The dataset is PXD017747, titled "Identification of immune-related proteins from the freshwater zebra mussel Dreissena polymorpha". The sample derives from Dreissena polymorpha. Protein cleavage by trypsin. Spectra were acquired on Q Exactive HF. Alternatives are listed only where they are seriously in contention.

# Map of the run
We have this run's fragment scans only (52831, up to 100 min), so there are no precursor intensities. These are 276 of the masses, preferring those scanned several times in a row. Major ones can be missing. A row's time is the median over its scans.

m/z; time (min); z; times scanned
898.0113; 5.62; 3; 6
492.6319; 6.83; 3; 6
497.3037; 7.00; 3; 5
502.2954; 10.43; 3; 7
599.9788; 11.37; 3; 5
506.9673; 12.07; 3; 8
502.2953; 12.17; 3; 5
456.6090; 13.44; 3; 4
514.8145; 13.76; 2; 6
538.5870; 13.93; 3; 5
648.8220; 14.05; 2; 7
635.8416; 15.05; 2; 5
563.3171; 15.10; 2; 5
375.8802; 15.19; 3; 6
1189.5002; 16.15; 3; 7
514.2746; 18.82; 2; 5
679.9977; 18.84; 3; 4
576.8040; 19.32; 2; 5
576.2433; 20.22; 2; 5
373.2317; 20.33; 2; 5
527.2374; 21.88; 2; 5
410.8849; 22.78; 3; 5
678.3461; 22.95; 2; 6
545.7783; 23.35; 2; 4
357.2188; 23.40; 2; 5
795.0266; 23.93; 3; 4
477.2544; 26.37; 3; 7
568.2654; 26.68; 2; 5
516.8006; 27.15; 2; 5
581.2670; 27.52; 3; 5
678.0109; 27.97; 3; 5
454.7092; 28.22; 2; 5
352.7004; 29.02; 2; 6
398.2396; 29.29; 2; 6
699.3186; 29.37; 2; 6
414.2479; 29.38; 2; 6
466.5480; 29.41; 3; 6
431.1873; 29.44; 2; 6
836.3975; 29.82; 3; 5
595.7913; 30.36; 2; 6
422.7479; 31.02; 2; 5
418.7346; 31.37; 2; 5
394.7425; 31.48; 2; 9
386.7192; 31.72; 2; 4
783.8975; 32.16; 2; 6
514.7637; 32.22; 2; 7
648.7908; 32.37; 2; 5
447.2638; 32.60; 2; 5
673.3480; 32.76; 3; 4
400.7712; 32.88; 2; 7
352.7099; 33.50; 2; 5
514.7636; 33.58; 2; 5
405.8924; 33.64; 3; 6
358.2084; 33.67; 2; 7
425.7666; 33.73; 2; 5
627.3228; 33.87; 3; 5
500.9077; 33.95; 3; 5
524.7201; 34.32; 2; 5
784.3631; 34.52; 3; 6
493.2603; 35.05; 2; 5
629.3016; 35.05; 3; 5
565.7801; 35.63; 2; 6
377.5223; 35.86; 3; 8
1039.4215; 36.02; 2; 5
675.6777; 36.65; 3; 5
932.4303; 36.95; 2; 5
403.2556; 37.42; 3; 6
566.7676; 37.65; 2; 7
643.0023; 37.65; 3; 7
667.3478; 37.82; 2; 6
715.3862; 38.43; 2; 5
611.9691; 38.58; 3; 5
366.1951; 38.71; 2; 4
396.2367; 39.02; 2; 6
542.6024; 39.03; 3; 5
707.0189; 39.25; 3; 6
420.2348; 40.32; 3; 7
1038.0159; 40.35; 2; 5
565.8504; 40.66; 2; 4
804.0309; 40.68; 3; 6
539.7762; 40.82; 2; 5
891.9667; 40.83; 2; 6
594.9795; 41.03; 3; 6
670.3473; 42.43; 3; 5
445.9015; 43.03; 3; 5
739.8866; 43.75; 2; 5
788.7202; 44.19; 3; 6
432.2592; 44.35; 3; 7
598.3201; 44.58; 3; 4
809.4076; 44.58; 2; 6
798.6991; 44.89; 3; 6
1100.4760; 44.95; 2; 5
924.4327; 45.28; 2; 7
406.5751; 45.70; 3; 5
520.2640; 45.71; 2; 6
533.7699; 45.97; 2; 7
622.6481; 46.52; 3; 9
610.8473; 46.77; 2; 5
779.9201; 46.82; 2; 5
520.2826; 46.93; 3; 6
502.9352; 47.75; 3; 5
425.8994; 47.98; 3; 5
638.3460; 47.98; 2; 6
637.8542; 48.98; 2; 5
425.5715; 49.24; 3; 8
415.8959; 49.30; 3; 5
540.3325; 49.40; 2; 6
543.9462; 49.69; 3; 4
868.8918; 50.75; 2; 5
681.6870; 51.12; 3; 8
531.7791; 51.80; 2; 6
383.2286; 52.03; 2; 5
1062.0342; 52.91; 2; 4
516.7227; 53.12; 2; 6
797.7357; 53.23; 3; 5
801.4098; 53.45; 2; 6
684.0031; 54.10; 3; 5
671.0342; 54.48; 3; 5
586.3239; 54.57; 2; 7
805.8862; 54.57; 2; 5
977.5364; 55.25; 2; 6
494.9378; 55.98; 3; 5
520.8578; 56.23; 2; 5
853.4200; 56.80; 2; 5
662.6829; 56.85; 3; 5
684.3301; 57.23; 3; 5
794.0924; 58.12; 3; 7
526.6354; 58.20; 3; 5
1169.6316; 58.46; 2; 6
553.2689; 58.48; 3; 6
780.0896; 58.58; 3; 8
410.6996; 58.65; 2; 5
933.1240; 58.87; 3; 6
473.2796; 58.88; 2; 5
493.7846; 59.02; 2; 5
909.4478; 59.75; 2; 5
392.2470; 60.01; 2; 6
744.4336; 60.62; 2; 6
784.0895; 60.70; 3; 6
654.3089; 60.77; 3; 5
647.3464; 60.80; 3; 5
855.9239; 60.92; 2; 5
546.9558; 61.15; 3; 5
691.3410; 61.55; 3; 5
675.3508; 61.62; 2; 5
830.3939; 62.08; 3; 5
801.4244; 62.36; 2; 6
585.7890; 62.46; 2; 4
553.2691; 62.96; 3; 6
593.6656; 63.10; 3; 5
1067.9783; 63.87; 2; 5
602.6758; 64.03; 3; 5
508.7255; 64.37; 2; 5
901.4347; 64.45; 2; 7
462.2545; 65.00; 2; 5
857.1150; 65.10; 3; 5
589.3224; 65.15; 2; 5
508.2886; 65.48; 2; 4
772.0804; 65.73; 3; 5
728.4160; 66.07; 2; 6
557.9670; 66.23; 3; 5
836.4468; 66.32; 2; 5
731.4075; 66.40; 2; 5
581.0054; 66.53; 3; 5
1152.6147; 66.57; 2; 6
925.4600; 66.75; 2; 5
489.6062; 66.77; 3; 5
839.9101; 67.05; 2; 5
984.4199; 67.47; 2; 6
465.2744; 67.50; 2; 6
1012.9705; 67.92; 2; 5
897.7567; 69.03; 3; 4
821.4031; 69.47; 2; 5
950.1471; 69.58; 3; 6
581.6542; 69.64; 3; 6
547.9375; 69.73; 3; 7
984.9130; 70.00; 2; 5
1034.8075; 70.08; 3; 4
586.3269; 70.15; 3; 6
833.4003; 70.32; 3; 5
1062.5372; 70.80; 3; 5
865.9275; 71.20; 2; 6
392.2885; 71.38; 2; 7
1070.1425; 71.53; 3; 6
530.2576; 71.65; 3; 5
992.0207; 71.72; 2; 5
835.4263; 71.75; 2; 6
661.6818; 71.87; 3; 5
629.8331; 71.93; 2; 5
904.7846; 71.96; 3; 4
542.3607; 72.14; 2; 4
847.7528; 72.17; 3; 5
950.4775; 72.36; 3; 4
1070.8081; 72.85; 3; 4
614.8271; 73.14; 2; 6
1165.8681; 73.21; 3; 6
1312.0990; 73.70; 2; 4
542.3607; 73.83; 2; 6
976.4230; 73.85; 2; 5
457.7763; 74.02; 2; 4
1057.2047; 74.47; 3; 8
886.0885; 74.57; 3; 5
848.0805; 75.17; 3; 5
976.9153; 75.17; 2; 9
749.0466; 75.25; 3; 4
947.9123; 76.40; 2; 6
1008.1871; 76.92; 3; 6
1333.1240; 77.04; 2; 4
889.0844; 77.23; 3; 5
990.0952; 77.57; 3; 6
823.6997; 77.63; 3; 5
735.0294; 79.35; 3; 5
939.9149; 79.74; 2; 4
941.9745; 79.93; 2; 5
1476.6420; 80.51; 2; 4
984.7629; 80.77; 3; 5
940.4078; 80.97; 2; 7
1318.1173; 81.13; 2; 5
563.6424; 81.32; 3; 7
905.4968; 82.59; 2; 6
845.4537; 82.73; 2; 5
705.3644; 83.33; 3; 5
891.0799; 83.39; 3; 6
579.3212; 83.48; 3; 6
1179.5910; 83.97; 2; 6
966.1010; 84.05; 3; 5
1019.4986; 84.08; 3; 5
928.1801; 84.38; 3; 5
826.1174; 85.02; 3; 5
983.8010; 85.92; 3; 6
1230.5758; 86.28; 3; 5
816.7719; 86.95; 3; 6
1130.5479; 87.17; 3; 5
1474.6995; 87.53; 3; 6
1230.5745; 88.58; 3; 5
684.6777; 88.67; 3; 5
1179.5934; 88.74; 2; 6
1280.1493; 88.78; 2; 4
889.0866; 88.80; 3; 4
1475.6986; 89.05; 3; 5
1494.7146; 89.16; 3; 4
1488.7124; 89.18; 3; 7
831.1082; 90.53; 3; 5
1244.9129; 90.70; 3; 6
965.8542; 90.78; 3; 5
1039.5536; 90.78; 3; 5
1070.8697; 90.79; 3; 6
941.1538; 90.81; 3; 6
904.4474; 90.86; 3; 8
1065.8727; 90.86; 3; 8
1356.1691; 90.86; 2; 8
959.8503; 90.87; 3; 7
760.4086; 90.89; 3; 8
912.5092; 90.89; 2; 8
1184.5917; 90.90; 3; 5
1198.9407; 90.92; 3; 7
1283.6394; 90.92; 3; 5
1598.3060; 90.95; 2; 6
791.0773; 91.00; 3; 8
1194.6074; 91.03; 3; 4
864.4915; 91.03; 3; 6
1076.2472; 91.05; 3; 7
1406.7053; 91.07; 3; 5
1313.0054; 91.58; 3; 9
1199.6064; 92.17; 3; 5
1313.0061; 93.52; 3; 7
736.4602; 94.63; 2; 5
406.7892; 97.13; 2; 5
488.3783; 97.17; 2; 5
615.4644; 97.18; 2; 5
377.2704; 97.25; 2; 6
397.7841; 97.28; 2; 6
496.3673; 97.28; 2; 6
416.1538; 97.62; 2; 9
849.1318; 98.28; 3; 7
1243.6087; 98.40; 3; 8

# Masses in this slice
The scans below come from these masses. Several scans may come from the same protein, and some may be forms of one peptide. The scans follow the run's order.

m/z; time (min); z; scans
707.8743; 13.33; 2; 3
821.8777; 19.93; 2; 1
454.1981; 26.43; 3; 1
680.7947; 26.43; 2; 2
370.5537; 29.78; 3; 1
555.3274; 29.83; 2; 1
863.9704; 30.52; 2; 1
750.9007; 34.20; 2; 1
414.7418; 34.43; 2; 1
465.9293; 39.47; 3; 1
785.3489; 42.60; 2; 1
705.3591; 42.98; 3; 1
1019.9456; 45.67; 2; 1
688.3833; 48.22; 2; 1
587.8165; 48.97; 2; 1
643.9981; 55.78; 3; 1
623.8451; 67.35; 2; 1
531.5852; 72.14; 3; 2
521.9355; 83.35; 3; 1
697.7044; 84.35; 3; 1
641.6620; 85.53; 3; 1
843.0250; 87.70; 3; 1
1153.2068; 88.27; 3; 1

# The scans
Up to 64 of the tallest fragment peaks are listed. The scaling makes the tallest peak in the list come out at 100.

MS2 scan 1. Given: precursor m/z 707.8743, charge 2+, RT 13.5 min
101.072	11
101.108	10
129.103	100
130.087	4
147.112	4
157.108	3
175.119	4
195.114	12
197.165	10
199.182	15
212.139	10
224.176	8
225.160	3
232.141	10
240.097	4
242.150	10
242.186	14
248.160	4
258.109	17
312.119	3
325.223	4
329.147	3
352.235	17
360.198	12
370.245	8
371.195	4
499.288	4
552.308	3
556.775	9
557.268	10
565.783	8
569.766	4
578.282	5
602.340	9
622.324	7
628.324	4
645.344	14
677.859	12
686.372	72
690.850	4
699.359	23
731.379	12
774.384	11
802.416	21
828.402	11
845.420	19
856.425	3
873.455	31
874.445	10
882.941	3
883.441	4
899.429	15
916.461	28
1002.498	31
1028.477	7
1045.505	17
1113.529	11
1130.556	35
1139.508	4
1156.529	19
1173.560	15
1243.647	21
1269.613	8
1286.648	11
Best hit: KLQEAAENK[Carbamyl]QGR
How sure: 85%
Close rivals: -
What each peak is: 101.07 = imm Q, 101.11 = a1, 157.11 = y1-H2O, 175.12 = y1, 224.18 = b2-H2O, 225.16 = b2-NH3, 232.14 = y2, 242.19 = b2, 329.15 = int. QEA, 352.24 = b3-H2O, 360.20 = y3, 370.25 = b3, 371.20 = int. LQE, 499.29 = b4, 578.28 = y10-H2O^2, 645.34 = y5, 699.36 = precursor-NH3^2, 774.38 = y6, 828.40 = y7-NH3, 845.42 = y7, 899.43 = y8-NH3, 916.46 = y8, 1028.48 = y9-NH3, 1045.51 = y9, 1156.53 = y10-NH3, 1173.56 = y10, 1269.61 = y11-NH3, 1286.65 = y11

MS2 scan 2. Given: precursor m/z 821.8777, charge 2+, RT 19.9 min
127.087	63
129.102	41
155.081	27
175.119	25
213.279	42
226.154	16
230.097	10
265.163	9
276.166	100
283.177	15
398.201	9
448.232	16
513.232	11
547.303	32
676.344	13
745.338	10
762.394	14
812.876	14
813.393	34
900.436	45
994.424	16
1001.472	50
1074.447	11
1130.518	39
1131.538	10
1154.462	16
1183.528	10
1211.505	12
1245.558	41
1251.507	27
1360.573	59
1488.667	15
Best hit: GPKDDETSHEVLC[Carbamidomethyl]R
How sure: 99%
Close rivals: -
What each peak is: 127.09 = a2, 155.08 = b2, 175.12 = y1, 226.15 = int. PK, 265.16 = b3-H2O, 283.18 = b3, 398.20 = b4, 448.23 = y3, 513.23 = b5, 547.30 = y4, 676.34 = y5, 812.88 = precursor-H2O^2, 813.39 = y6, 900.44 = y7, 1001.47 = y8, 1130.52 = y9, 1245.56 = y10, 1360.57 = y11, 1488.67 = y12

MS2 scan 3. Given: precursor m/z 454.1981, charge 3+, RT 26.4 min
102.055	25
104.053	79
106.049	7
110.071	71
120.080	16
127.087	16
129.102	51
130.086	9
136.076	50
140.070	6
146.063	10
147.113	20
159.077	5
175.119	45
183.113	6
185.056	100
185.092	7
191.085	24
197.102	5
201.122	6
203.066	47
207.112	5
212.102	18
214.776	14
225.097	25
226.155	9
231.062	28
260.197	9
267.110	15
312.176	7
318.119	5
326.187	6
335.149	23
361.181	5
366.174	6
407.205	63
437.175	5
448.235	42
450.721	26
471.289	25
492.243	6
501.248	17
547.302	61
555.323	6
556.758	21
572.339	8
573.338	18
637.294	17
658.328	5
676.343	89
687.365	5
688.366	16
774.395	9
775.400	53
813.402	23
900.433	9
Against scan 2, the neutral mass is about 282.17 Da lighter. Shared peaks include that scan's y1, y3, y4, y5, y6 and y7. Moved by the same mass: scan 2's b5 to 231.06 (b2 here).
Best hit: DDETSHEVLC[Carbamidomethyl]R
How sure: 99%
Close rivals: -
What each peak is: 102.06 = imm E, 110.07 = imm H, 175.12 = y1, 197.10 = int. SH-CO, 203.07 = a2, 225.10 = int. SH, 231.06 = b2, 267.11 = int. HE, 318.12 = y2-NH3, 335.15 = y2, 366.17 = int. HEV, 407.21 = y6^2, 448.24 = y3, 450.72 = y7^2, 492.24 = y8-H2O^2, 501.25 = y8^2, 547.30 = y4, 556.76 = y9-H2O^2, 658.33 = y5-H2O, 676.34 = y5, 813.40 = y6, 900.43 = y7

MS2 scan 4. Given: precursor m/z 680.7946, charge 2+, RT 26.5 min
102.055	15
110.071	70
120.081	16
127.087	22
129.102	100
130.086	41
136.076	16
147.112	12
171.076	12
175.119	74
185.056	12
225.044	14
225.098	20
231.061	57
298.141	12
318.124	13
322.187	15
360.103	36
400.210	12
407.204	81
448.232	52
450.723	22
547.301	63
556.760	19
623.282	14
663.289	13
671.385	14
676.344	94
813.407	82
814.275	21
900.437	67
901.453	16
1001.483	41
Same neutral mass as scan 3, in a different charge state and at about the same time. Recurring here: scan 3's y1, y3, y4, y5, y6, y6^2, y7 and y7^2.
Best hit: DDETSHEVLC[Carbamidomethyl]R
How sure: 99%
Close rivals: -
What each peak is: 102.06 = imm E, 110.07 = imm H, 175.12 = y1, 225.10 = int. SH, 231.06 = b2, 318.12 = y2-NH3, 360.10 = b3, 407.20 = y6^2, 448.23 = y3, 450.72 = y7^2, 547.30 = y4, 556.76 = y9-H2O^2, 623.28 = y10^2, 676.34 = y5, 813.41 = y6, 814.28 = b7, 900.44 = y7, 1001.48 = y8

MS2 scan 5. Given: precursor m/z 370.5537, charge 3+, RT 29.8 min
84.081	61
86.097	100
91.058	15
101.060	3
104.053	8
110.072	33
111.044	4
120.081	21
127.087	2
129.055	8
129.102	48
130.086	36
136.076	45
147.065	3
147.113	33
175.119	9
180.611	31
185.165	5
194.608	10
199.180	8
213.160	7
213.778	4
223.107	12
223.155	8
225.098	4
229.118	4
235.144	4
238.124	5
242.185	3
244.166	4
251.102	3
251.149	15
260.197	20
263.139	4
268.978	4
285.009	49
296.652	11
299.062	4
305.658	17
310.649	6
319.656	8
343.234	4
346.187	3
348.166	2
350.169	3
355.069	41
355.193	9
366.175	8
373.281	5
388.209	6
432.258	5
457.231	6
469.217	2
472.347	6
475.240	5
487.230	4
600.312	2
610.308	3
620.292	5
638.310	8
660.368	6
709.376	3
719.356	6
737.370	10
Best hit: HLHSYVILK
How sure: 99%
Close rivals: -
What each peak is: 84.08 = imm K-NH3, 86.10 = imm L/I, 110.07 = imm H, 129.10 = y1-H2O, 130.09 = y1-NH3, 136.08 = imm Y, 147.11 = y1, 185.17 = int. VI-CO, 194.61 = b3^2, 213.16 = int. VI, 223.11 = int. SY-CO, 223.16 = a2, 225.10 = int. HS, 229.12 = b4-H2O^2, 235.14 = int. YV-CO, 238.12 = b4^2, 242.19 = y2-H2O, 251.10 = int. SY, 251.15 = b2, 260.20 = y2, 263.14 = int. YV, 310.65 = b5-H2O^2, 319.66 = b5^2, 350.17 = int. SYV, 373.28 = y3, 388.21 = b3, 457.23 = b4-H2O, 472.35 = y4, 475.24 = b4, 487.23 = int. HSYV, 610.31 = a5, 620.29 = b5-H2O, 638.31 = b5, 709.38 = a6, 719.36 = b6-H2O, 737.37 = b6

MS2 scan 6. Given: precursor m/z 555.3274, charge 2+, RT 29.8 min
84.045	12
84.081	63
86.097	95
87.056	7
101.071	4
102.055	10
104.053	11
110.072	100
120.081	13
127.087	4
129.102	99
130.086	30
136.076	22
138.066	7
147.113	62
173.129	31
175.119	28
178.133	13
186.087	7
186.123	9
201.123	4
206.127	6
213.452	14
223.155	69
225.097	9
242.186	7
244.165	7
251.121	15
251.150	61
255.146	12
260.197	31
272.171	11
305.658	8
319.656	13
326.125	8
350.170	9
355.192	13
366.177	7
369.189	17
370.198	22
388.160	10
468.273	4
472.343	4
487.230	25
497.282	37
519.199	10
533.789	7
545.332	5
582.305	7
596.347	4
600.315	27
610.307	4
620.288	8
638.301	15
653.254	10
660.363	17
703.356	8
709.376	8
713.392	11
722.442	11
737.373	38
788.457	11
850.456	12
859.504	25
The same neutral mass as scan 5, in a different charge state and at about the same time. Recurring here: scan 5's b2, b5, b5^2, b6, y1, y2 and y4.
Best hit: HLHSYVILK
How sure: 99%
Close rivals: -
What each peak is: 84.08 = imm K-NH3, 86.10 = imm L/I, 110.07 = imm H, 129.10 = y1-H2O, 130.09 = y1-NH3, 136.08 = imm Y, 147.11 = y1, 223.16 = a2, 225.10 = int. HS, 242.19 = y2-H2O, 251.15 = b2, 260.20 = y2, 319.66 = b5^2, 350.17 = int. SYV, 369.19 = b6^2, 370.20 = b3-H2O, 388.16 = int. HSY, 472.34 = y4, 487.23 = int. HSYV, 610.31 = a5, 620.29 = b5-H2O, 638.30 = b5, 709.38 = a6, 722.44 = y6, 737.37 = b6, 850.46 = b7, 859.50 = y7

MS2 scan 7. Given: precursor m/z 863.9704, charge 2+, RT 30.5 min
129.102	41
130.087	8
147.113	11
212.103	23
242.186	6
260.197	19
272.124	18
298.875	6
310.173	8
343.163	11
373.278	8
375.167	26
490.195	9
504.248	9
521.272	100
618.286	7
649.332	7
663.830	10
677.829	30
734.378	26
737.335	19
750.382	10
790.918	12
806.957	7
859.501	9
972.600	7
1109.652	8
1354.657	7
Compared with scan 6, the neutral mass is about 617.29 Da heavier. Shared peaks include scan 6's y1, y2 and y7. Shifted by that mass, divided by the ion's charge: that scan's b6 to 1354.66 (b11 here), b6^2 to 677.83 (b11^2 here).
Best hit: DMKDKHLHSYVILK
How sure: 99%
Close rivals: -
What each peak is: 129.10 = y1-H2O, 130.09 = y1-NH3, 147.11 = y1, 242.19 = y2-H2O, 260.20 = y2, 373.28 = y3, 375.17 = b3, 490.20 = b4, 618.29 = b5, 677.83 = b11^2, 734.38 = b12^2, 737.34 = b6-H2O, 790.92 = b13^2, 859.50 = y7, 972.60 = y8, 1109.65 = y9, 1354.66 = b11

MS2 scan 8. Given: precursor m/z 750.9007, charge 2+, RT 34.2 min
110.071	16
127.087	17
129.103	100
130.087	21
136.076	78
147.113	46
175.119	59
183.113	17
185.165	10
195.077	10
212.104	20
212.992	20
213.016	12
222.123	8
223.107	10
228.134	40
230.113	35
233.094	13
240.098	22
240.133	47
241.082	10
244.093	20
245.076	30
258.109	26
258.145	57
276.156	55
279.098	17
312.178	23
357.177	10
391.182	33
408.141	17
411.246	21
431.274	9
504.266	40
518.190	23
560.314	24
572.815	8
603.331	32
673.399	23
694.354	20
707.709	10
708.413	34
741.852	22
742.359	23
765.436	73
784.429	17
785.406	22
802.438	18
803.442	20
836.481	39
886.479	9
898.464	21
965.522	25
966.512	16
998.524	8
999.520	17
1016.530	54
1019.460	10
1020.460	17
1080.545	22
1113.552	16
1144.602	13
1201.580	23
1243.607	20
Best hit: INEKGDQIVLDEK
How sure: 99%
Close rivals: -
What each peak is: 129.10 = y1-H2O, 130.09 = y1-NH3, 147.11 = y1, 228.13 = b2, 258.15 = y2-H2O, 276.16 = y2, 357.18 = b3, 391.18 = y3, 504.27 = y4, 572.82 = y10^2, 603.33 = y5, 694.35 = y12^2, 898.46 = b8, 998.52 = y9-H2O, 1016.53 = y9
Looks chimeric with: QEYDEAGPSIVHR, 2+, precursor 750.86. Ions: 175.12 = y1, 258.11 = b2, 312.18 = y2, 411.25 = y3, 708.41 = y6, 765.44 = y7, 965.52 = y9, 1080.55 = y10, 1243.61 = y11

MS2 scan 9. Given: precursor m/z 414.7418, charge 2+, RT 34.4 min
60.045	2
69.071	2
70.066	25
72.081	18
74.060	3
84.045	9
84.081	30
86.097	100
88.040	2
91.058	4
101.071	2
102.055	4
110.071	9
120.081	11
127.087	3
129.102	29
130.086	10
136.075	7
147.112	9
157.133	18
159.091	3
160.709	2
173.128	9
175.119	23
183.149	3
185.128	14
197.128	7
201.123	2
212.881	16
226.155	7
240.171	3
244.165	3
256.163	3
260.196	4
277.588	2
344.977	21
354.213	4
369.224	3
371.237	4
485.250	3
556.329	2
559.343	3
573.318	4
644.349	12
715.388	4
Best hit: IAAAMPVR
How sure: 95%
Close rivals: -
What each peak is: 70.07 = imm P, 72.08 = imm V, 86.10 = imm L/I, 157.13 = a2, 175.12 = y1, 185.13 = b2, 197.13 = int. PV, 256.16 = b3, 354.21 = y3-NH3, 371.24 = y3, 485.25 = y4-NH3, 573.32 = y5, 644.35 = y6, 715.39 = y7

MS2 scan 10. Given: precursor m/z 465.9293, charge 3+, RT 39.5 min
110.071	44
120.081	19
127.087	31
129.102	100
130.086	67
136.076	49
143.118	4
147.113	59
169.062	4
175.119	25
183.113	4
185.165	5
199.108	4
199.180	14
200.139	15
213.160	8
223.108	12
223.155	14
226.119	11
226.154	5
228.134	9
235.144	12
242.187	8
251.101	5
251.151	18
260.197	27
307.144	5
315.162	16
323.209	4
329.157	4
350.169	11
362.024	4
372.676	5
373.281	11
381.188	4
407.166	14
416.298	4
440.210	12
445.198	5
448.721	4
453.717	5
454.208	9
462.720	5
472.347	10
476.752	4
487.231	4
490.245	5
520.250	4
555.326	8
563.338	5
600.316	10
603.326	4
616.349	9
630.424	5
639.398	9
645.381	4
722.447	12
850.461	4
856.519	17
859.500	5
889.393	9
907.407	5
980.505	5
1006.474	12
Relative to scan 6, this peptide measures about 286.13 Da heavier. The peaks in common include that scan's y1, y2, y4, y6 and y7. Moved by the same mass, divided by the ion's charge: scan 6's b5^2 to 462.72 (b7^2 here).
Best hit: DK[Carbamyl]HLHSYVILK
How sure: 90%
Close rivals: -
What each peak is: 110.07 = imm H, 129.10 = y1-H2O, 130.09 = y1-NH3, 136.08 = imm Y, 147.11 = y1, 185.17 = int. VI-CO, 213.16 = int. VI, 223.11 = int. SY-CO, 223.16 = int. HL-CO, 242.19 = y2-H2O, 251.10 = int. SY, 251.15 = int. HL, 260.20 = y2, 329.16 = b5-NH3^2, 350.17 = int. SYV, 372.68 = b6-NH3^2, 373.28 = y3, 381.19 = b6^2, 407.17 = b3-NH3, 453.72 = b7-H2O^2, 454.21 = b7-NH3^2, 462.72 = b7^2, 472.35 = y4, 487.23 = int. HSYV, 520.25 = b4-NH3, 555.33 = y9^2, 722.45 = y6, 859.50 = y7, 907.41 = b7-NH3, 1006.47 = b8-NH3

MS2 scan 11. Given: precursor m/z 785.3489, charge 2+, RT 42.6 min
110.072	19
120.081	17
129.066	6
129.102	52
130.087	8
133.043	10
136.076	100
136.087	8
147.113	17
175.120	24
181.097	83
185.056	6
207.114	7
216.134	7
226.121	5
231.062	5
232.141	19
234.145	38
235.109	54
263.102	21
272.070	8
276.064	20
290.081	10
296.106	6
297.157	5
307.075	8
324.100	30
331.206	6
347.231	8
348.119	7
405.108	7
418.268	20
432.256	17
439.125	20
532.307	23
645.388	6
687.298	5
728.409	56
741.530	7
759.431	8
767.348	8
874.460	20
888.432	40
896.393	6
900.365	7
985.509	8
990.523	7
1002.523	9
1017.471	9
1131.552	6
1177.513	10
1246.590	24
Best hit: YC[Carbamidomethyl]DEQDNLNALSK
How sure: 99%
Close rivals: -
What each peak is: 129.10 = y1-H2O, 130.09 = y1-NH3, 133.04 = imm C(cam), 136.08 = imm Y, 147.11 = y1, 216.13 = y2-H2O, 234.15 = y2, 296.11 = a2, 324.10 = b2, 347.23 = y3, 405.11 = int. C[Carbamidomethyl]DE, 418.27 = y4, 439.13 = b3, 532.31 = y5, 645.39 = y6, 759.43 = y7, 874.46 = y8, 985.51 = y9-NH3, 1002.52 = y9, 1131.55 = y10, 1246.59 = y11
Looks chimeric with: DFEC[Carbamidomethyl]EC[Carbamidomethyl]PAQTVGR, 2+, precursor 784.83. Ions: 175.12 = y1, 232.14 = y2, 263.10 = b2, 331.21 = y3, 432.26 = y4, 888.43 = y8, 1017.47 = y9, 1177.51 = y10

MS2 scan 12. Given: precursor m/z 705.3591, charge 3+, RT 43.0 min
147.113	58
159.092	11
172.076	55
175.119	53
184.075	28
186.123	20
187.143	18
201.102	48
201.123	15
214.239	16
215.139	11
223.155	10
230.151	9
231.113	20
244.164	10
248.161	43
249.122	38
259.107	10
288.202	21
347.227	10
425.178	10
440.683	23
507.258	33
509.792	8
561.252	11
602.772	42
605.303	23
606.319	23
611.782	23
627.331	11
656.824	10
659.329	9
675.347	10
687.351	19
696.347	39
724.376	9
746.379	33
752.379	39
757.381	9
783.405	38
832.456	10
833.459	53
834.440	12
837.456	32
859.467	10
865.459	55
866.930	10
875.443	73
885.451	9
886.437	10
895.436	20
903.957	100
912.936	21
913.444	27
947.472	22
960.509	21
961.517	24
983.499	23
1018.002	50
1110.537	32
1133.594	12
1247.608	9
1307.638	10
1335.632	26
Best hit: VRDYAFIHYDERESALK via the M+2 peak
How sure: 90%
Close rivals: -
What each peak is: 147.11 = y1, 201.12 = y4-NH3^2, 605.30 = b5, 724.38 = a6, 752.38 = b6, 832.46 = y7, 833.46 = y7 isotope, 865.46 = b7, 947.47 = y8, 1110.54 = y9, 1247.61 = y10

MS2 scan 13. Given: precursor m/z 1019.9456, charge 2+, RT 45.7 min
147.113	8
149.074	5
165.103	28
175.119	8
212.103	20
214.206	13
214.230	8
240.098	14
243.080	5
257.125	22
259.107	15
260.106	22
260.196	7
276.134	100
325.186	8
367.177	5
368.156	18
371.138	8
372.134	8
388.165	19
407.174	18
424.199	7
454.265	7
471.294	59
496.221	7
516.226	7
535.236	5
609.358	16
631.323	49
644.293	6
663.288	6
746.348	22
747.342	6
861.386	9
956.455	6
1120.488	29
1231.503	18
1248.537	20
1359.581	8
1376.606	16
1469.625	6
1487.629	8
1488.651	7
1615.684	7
Best hit: FQMQQQQVC[Carbamidomethyl]DDC[Carbamidomethyl]PNIK
How sure: 99%
Close rivals: -
What each peak is: 147.11 = y1, 212.10 = int. PN, 257.13 = int. QQ, 259.11 = b2-NH3, 260.11 = int. QM, 260.20 = y2, 276.13 = b2, 325.19 = int. PNI, 372.13 = int. C[Carbamidomethyl]PN, 388.17 = int. QMQ, 407.17 = b3, 454.27 = y4-NH3, 471.29 = y4, 516.23 = int. QMQQ, 535.24 = b4, 631.32 = y5, 663.29 = b5, 746.35 = y6, 861.39 = y7, 1120.49 = y9, 1231.50 = y10-NH3, 1248.54 = y10, 1359.58 = y11-NH3, 1376.61 = y11, 1487.63 = y12-NH3, 1615.68 = y13-NH3

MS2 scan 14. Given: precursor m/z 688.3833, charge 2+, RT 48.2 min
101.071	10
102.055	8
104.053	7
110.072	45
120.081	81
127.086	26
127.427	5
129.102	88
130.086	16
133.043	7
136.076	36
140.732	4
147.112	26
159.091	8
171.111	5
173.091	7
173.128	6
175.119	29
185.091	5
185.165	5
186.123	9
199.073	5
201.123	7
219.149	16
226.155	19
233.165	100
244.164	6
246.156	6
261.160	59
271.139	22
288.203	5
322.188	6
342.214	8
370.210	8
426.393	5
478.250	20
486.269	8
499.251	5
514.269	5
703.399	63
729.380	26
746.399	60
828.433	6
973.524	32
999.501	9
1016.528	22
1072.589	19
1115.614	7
Best hit: LFVGNVPK[Carbamyl]TETK
How sure: 40%
Close rivals: -
What each peak is: 102.06 = imm E, 120.08 = imm F, 129.10 = y1-H2O, 130.09 = y1-NH3, 147.11 = y1, 233.17 = a2, 261.16 = b2, 271.14 = int. VGN, 342.21 = b3-H2O, 370.21 = int. PK[Carbamyl]T, 478.25 = y4, 499.25 = int. PK[Carbamyl]TE, 514.27 = b5-NH3, 729.38 = y6-NH3, 746.40 = y6, 828.43 = y7-NH3, 999.50 = y9-NH3, 1016.53 = y9, 1115.61 = y10

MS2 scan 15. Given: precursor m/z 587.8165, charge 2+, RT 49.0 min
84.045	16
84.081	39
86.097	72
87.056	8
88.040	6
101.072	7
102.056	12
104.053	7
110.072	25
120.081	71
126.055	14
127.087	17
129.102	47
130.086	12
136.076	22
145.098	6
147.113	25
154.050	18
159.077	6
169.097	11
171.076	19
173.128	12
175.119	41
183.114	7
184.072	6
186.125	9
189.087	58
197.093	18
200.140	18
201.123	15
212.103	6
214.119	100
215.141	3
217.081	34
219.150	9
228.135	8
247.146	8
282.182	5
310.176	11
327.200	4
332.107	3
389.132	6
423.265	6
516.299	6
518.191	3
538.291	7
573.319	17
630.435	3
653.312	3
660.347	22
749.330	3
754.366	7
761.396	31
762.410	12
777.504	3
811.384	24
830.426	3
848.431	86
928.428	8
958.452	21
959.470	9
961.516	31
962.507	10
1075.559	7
Best hit: VNISTSGPLMR
How sure: 99%
Close rivals: -
What each peak is: 86.10 = imm L/I, 87.06 = imm N, 104.05 = imm M, 171.08 = int. ST-H2O, 173.13 = int. IS-CO, 175.12 = y1, 183.11 = int. IS-H2O, 186.13 = a2, 189.09 = int. ST, 197.09 = b2-NH3, 200.14 = int. NI-CO, 201.12 = int. IS, 214.12 = b2, 228.14 = int. NI, 310.18 = b3-NH3, 327.20 = b3, 516.30 = y4, 538.29 = y10^2, 573.32 = y5, 660.35 = y6, 761.40 = y7, 830.43 = y8-H2O, 848.43 = y8, 961.52 = y9, 1075.56 = y10

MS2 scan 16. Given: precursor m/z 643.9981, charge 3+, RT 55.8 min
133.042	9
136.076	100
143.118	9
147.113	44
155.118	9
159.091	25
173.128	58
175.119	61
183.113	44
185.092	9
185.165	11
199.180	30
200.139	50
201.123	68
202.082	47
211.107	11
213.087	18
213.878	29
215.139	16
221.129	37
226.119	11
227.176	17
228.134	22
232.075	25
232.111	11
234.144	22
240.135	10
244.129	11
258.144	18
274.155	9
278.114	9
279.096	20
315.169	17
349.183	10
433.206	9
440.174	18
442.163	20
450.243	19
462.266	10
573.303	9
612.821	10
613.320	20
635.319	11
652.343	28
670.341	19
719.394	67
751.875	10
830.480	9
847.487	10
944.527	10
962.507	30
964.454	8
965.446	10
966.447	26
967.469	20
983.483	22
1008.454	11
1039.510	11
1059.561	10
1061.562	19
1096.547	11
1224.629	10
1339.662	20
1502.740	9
Best hit: LSNIYDYVDKPSTSLSK
How sure: 99%
Close rivals: -
What each peak is: 136.08 = imm Y, 147.11 = y1, 173.13 = a2, 183.11 = b2-H2O, 201.12 = b2, 234.14 = y2, 315.17 = b3, 442.16 = int. YDY, 573.30 = b5-H2O, 612.82 = y11^2, 670.34 = y12^2, 719.39 = y7, 751.88 = y13^2, 847.49 = y8, 962.51 = y9, 1224.63 = y11, 1339.66 = y12, 1502.74 = y13

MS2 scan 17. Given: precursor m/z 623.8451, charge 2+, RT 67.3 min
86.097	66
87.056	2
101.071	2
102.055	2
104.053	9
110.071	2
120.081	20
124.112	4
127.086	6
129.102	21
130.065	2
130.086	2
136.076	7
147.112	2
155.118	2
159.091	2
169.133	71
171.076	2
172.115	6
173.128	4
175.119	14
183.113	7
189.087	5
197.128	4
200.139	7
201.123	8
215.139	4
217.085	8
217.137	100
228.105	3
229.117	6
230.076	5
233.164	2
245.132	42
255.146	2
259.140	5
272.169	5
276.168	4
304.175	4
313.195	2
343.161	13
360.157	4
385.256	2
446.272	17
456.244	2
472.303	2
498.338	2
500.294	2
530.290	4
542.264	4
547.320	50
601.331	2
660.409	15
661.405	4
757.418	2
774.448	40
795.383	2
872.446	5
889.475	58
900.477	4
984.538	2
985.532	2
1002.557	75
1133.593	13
Best hit: IMIDNITGLTR
How sure: 99%
Close rivals: -
What each peak is: 86.10 = imm L/I, 87.06 = imm N, 104.05 = imm M, 175.12 = y1, 197.13 = int. IT-H2O, 201.12 = int. ID-CO, 215.14 = int. IT, 217.14 = a2, 229.12 = int. ID, 230.08 = int. DN, 245.13 = b2, 259.14 = y2-NH3, 276.17 = y2, 343.16 = int. IDN, 360.16 = int. MID, 446.27 = y4, 456.24 = int. IDNI, 530.29 = y5-NH3, 547.32 = y5, 660.41 = y6, 757.42 = y7-NH3, 774.45 = y7, 872.45 = y8-NH3, 889.48 = y8, 984.54 = y9-H2O, 985.53 = y9-NH3, 1002.56 = y9, 1133.59 = y10

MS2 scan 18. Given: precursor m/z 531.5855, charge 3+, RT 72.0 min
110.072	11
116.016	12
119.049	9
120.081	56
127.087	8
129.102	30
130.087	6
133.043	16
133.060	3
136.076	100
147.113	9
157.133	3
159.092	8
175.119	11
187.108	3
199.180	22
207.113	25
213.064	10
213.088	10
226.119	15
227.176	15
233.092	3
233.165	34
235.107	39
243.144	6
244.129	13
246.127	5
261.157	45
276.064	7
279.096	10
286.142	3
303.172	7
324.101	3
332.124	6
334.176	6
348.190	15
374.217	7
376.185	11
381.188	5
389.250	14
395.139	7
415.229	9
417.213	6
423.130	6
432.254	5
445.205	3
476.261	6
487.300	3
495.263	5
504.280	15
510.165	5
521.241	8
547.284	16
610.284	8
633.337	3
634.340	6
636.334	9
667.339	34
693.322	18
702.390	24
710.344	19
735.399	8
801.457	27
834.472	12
Best hit: YALFDC[Carbamidomethyl]IYDK[Carbamyl]NK
How sure: 90%
Close rivals: -
What each peak is: 120.08 = imm F, 129.10 = y1-H2O, 130.09 = y1-NH3, 133.04 = imm C(cam), 136.08 = imm Y, 147.11 = y1, 207.11 = a2, 235.11 = b2, 243.14 = y2-H2O, 244.13 = y2-NH3, 261.16 = y2, 276.06 = int. DC[Carbamidomethyl], 279.10 = int. YD, 348.19 = b3, 376.19 = int. LFD, 415.23 = y3-NH3, 423.13 = int. FDC[Carbamidomethyl], 432.25 = y3, 495.26 = b4, 547.28 = y4, 610.28 = b5, 693.32 = y5-NH3, 710.34 = y5

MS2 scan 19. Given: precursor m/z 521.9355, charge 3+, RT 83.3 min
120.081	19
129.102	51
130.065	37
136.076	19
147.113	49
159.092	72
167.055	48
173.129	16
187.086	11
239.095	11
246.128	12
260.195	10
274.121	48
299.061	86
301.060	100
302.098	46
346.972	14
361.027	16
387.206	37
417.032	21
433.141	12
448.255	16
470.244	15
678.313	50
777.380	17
Best hit: LC[Carbamidomethyl]LITWVDDAMVK
How sure: 99%
Close rivals: -
What each peak is: 129.10 = y1-H2O, 147.11 = y1, 159.09 = imm W, 246.13 = a2, 274.12 = b2, 302.10 = int. DDA, 387.21 = b3, 433.14 = int. DDAM, 448.26 = y4, 678.31 = y6, 777.38 = y7

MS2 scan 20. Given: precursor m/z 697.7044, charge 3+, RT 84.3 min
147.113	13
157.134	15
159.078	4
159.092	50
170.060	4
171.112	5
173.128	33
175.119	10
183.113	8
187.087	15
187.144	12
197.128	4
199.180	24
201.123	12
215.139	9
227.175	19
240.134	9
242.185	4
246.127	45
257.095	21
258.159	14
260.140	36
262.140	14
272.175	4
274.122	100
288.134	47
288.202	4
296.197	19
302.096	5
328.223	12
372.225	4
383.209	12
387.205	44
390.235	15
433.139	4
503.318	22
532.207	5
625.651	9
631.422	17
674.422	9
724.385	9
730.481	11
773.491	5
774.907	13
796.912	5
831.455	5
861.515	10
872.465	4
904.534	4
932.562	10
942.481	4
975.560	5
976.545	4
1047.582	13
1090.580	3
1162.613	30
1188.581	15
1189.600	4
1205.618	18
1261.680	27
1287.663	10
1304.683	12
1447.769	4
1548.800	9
Best hit: unknown

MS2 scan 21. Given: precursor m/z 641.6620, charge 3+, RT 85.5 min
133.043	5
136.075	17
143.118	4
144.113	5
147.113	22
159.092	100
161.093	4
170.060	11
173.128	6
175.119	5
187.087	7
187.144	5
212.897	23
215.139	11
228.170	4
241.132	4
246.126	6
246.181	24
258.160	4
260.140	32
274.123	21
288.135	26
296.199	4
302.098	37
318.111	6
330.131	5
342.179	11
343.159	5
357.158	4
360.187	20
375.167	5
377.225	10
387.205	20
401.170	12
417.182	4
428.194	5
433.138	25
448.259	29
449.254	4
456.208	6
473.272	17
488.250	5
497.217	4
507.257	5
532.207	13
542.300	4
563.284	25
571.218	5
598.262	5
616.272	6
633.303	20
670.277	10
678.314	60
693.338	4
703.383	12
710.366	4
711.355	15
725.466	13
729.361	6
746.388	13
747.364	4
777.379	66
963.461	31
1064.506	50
Compared with scan 19, the neutral mass is about 359.18 Da heavier. Recurring here: scan 19's y1, y4, y6 and y7. Moved by the same mass: scan 19's b2 to 633.30 (b5 here), b3 to 746.39 (b6 here).
Best hit: TSK[Carbamyl]LC[Carbamidomethyl]LITWVDDAMVK
How sure: 85%
Close rivals: -
What each peak is: 133.04 = imm C(cam), 147.11 = y1, 159.09 = imm W, 161.09 = a2, 187.14 = int. IT-CO, 215.14 = int. IT, 228.17 = y2-H2O, 246.13 = int. LC[Carbamidomethyl]-CO, 246.18 = y2, 260.14 = int. TW-CO, 274.12 = int. LC[Carbamidomethyl], 288.14 = int. TW, 302.10 = int. DDA, 318.11 = int. DAM, 330.13 = int. VDD, 342.18 = b3-H2O, 343.16 = b3-NH3, 360.19 = b3, 377.23 = y3, 387.21 = int. LC[Carbamidomethyl]L, 401.17 = int. VDDA, 417.18 = int. DAMV, 433.14 = int. DDAM, 448.26 = y4, 473.27 = b4, 488.25 = int. C[Carbamidomethyl]LIT, 563.28 = y5, 616.27 = b5-NH3, 633.30 = b5, 678.31 = y6, 729.36 = b6-NH3, 746.39 = b6, 777.38 = y7, 963.46 = y8, 1064.51 = y9

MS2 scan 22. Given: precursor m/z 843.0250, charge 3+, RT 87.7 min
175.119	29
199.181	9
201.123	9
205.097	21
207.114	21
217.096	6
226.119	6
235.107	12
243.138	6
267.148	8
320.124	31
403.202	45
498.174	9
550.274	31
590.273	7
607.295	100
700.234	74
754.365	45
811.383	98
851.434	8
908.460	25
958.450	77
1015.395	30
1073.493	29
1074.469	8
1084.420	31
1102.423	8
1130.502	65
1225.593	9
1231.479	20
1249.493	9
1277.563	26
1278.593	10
Best hit: SDMGGHDPFASFFGDFGFGFGGGGR via the M+1 peak
How sure: 99%
Close rivals: -
What each peak is: 175.12 = y1, 205.10 = int. FG, 207.11 = int. SF-CO, 217.10 = int. SF-H2O, 235.11 = int. SF, 320.12 = int. FGD, 403.20 = y5, 550.27 = y6, 590.27 = y7-NH3, 607.30 = y7, 700.23 = b7, 754.37 = y8, 811.38 = y9, 958.45 = y10, 1015.40 = b10, 1084.42 = b11-H2O, 1102.42 = b11, 1130.50 = y12, 1231.48 = b12-H2O, 1249.49 = b12, 1277.56 = y13

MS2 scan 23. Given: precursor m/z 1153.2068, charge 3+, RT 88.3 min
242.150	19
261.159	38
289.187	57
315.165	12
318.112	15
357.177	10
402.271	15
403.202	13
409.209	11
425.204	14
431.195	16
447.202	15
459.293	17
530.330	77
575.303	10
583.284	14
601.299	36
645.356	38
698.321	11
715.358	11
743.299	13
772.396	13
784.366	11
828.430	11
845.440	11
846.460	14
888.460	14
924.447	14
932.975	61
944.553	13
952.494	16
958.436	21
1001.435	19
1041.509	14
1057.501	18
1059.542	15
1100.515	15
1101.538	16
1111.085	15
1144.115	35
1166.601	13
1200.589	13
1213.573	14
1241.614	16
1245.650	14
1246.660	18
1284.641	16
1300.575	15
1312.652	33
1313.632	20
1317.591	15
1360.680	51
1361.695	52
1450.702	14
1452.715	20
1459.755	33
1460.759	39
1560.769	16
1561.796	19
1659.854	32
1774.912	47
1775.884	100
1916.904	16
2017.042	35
Best hit: no confident match

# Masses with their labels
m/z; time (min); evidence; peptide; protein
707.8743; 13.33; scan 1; KLQEAAENK[Carbamyl]QGR; ADF-H domain-containing protein (A0A9D4CIT1)
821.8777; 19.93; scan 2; GPKDDETSHEVLC[Carbamidomethyl]R; ADF-H domain-containing protein (A0A9D4CIT1)
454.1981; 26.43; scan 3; DDETSHEVLC[Carbamidomethyl]R; ADF-H domain-containing protein (A0A9D4CIT1)
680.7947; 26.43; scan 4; DDETSHEVLC[Carbamidomethyl]R; ADF-H domain-containing protein (A0A9D4CIT1)
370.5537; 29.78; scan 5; HLHSYVILK; ADF-H domain-containing protein (A0A9D4CIT1)
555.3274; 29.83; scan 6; HLHSYVILK; ADF-H domain-containing protein (A0A9D4CIT1)
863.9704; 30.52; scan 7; DMKDKHLHSYVILK; ADF-H domain-containing protein (A0A9D4CIT1)
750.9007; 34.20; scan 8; INEKGDQIVLDEK; ADF-H domain-containing protein (A0A9D4CIT1)
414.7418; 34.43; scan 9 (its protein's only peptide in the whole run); IAAAMPVR; SKI-interacting protein SKIP SNW domain-containing protein (A0A9D4L9K2) (rests on one peptide)
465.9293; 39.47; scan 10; DK[Carbamyl]HLHSYVILK; ADF-H domain-containing protein (A0A9D4CIT1)
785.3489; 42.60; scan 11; YC[Carbamidomethyl]DEQDNLNALSK; RRM domain-containing protein (A0A9D4DDS2)
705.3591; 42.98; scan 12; VRDYAFIHYDERESALK via the M+2 peak; RRM domain-containing protein (A0A9D4DDS2)
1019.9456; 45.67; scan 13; FQMQQQQVC[Carbamidomethyl]DDC[Carbamidomethyl]PNIK; J domain-containing protein (A0A9D4DJU5)
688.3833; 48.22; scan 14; LFVGNVPK[Carbamyl]TETK (only a guess); RRM domain-containing protein (A0A9D4DDS2), if the peptide is right
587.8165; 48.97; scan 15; VNISTSGPLMR; RRM domain-containing protein (A0A9D4DDS2)
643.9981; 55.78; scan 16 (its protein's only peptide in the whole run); LSNIYDYVDKPSTSLSK; B box-type domain-containing protein (A0A9D4R2Y3) (rests on one peptide)
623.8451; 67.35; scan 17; IMIDNITGLTR; RRM domain-containing protein (A0A9D4DDS2)
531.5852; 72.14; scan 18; YALFDC[Carbamidomethyl]IYDK[Carbamyl]NK; ADF-H domain-containing protein (A0A9D4CIT1)
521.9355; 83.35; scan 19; LC[Carbamidomethyl]LITWVDDAMVK; ADF-H domain-containing protein (A0A9D4CIT1)
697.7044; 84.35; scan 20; not assigned; -
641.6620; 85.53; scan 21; TSK[Carbamyl]LC[Carbamidomethyl]LITWVDDAMVK; ADF-H domain-containing protein (A0A9D4CIT1)
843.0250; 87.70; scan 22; SDMGGHDPFASFFGDFGFGFGGGGR via the M+1 peak; J domain-containing protein (A0A9D4DJU5)
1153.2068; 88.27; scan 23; not assigned; -

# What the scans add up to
- Scans 1, 2, 3, 4, 5, 6, 7, 8, 10, 18, 19 and 21: 10 peptides of ADF-H domain-containing protein (DPMN_051335, A0A9D4CIT1). These scans cover residues 17-97 of its 144 residues.
- Scans 11, 12, 15 and 17: 4 peptides of RRM domain-containing protein (DPMN_181080, A0A9D4DDS2). These scans cover residues 211-221, 228-240, 404-420 and 437-447 of its 484 residues. Scan 14 may belong here too.
- Scans 13 and 22: 2 peptides of J domain-containing protein (DPMN_184562, A0A9D4DJU5). These scans cover residues 98-122 and 185-200 of its 411 residues.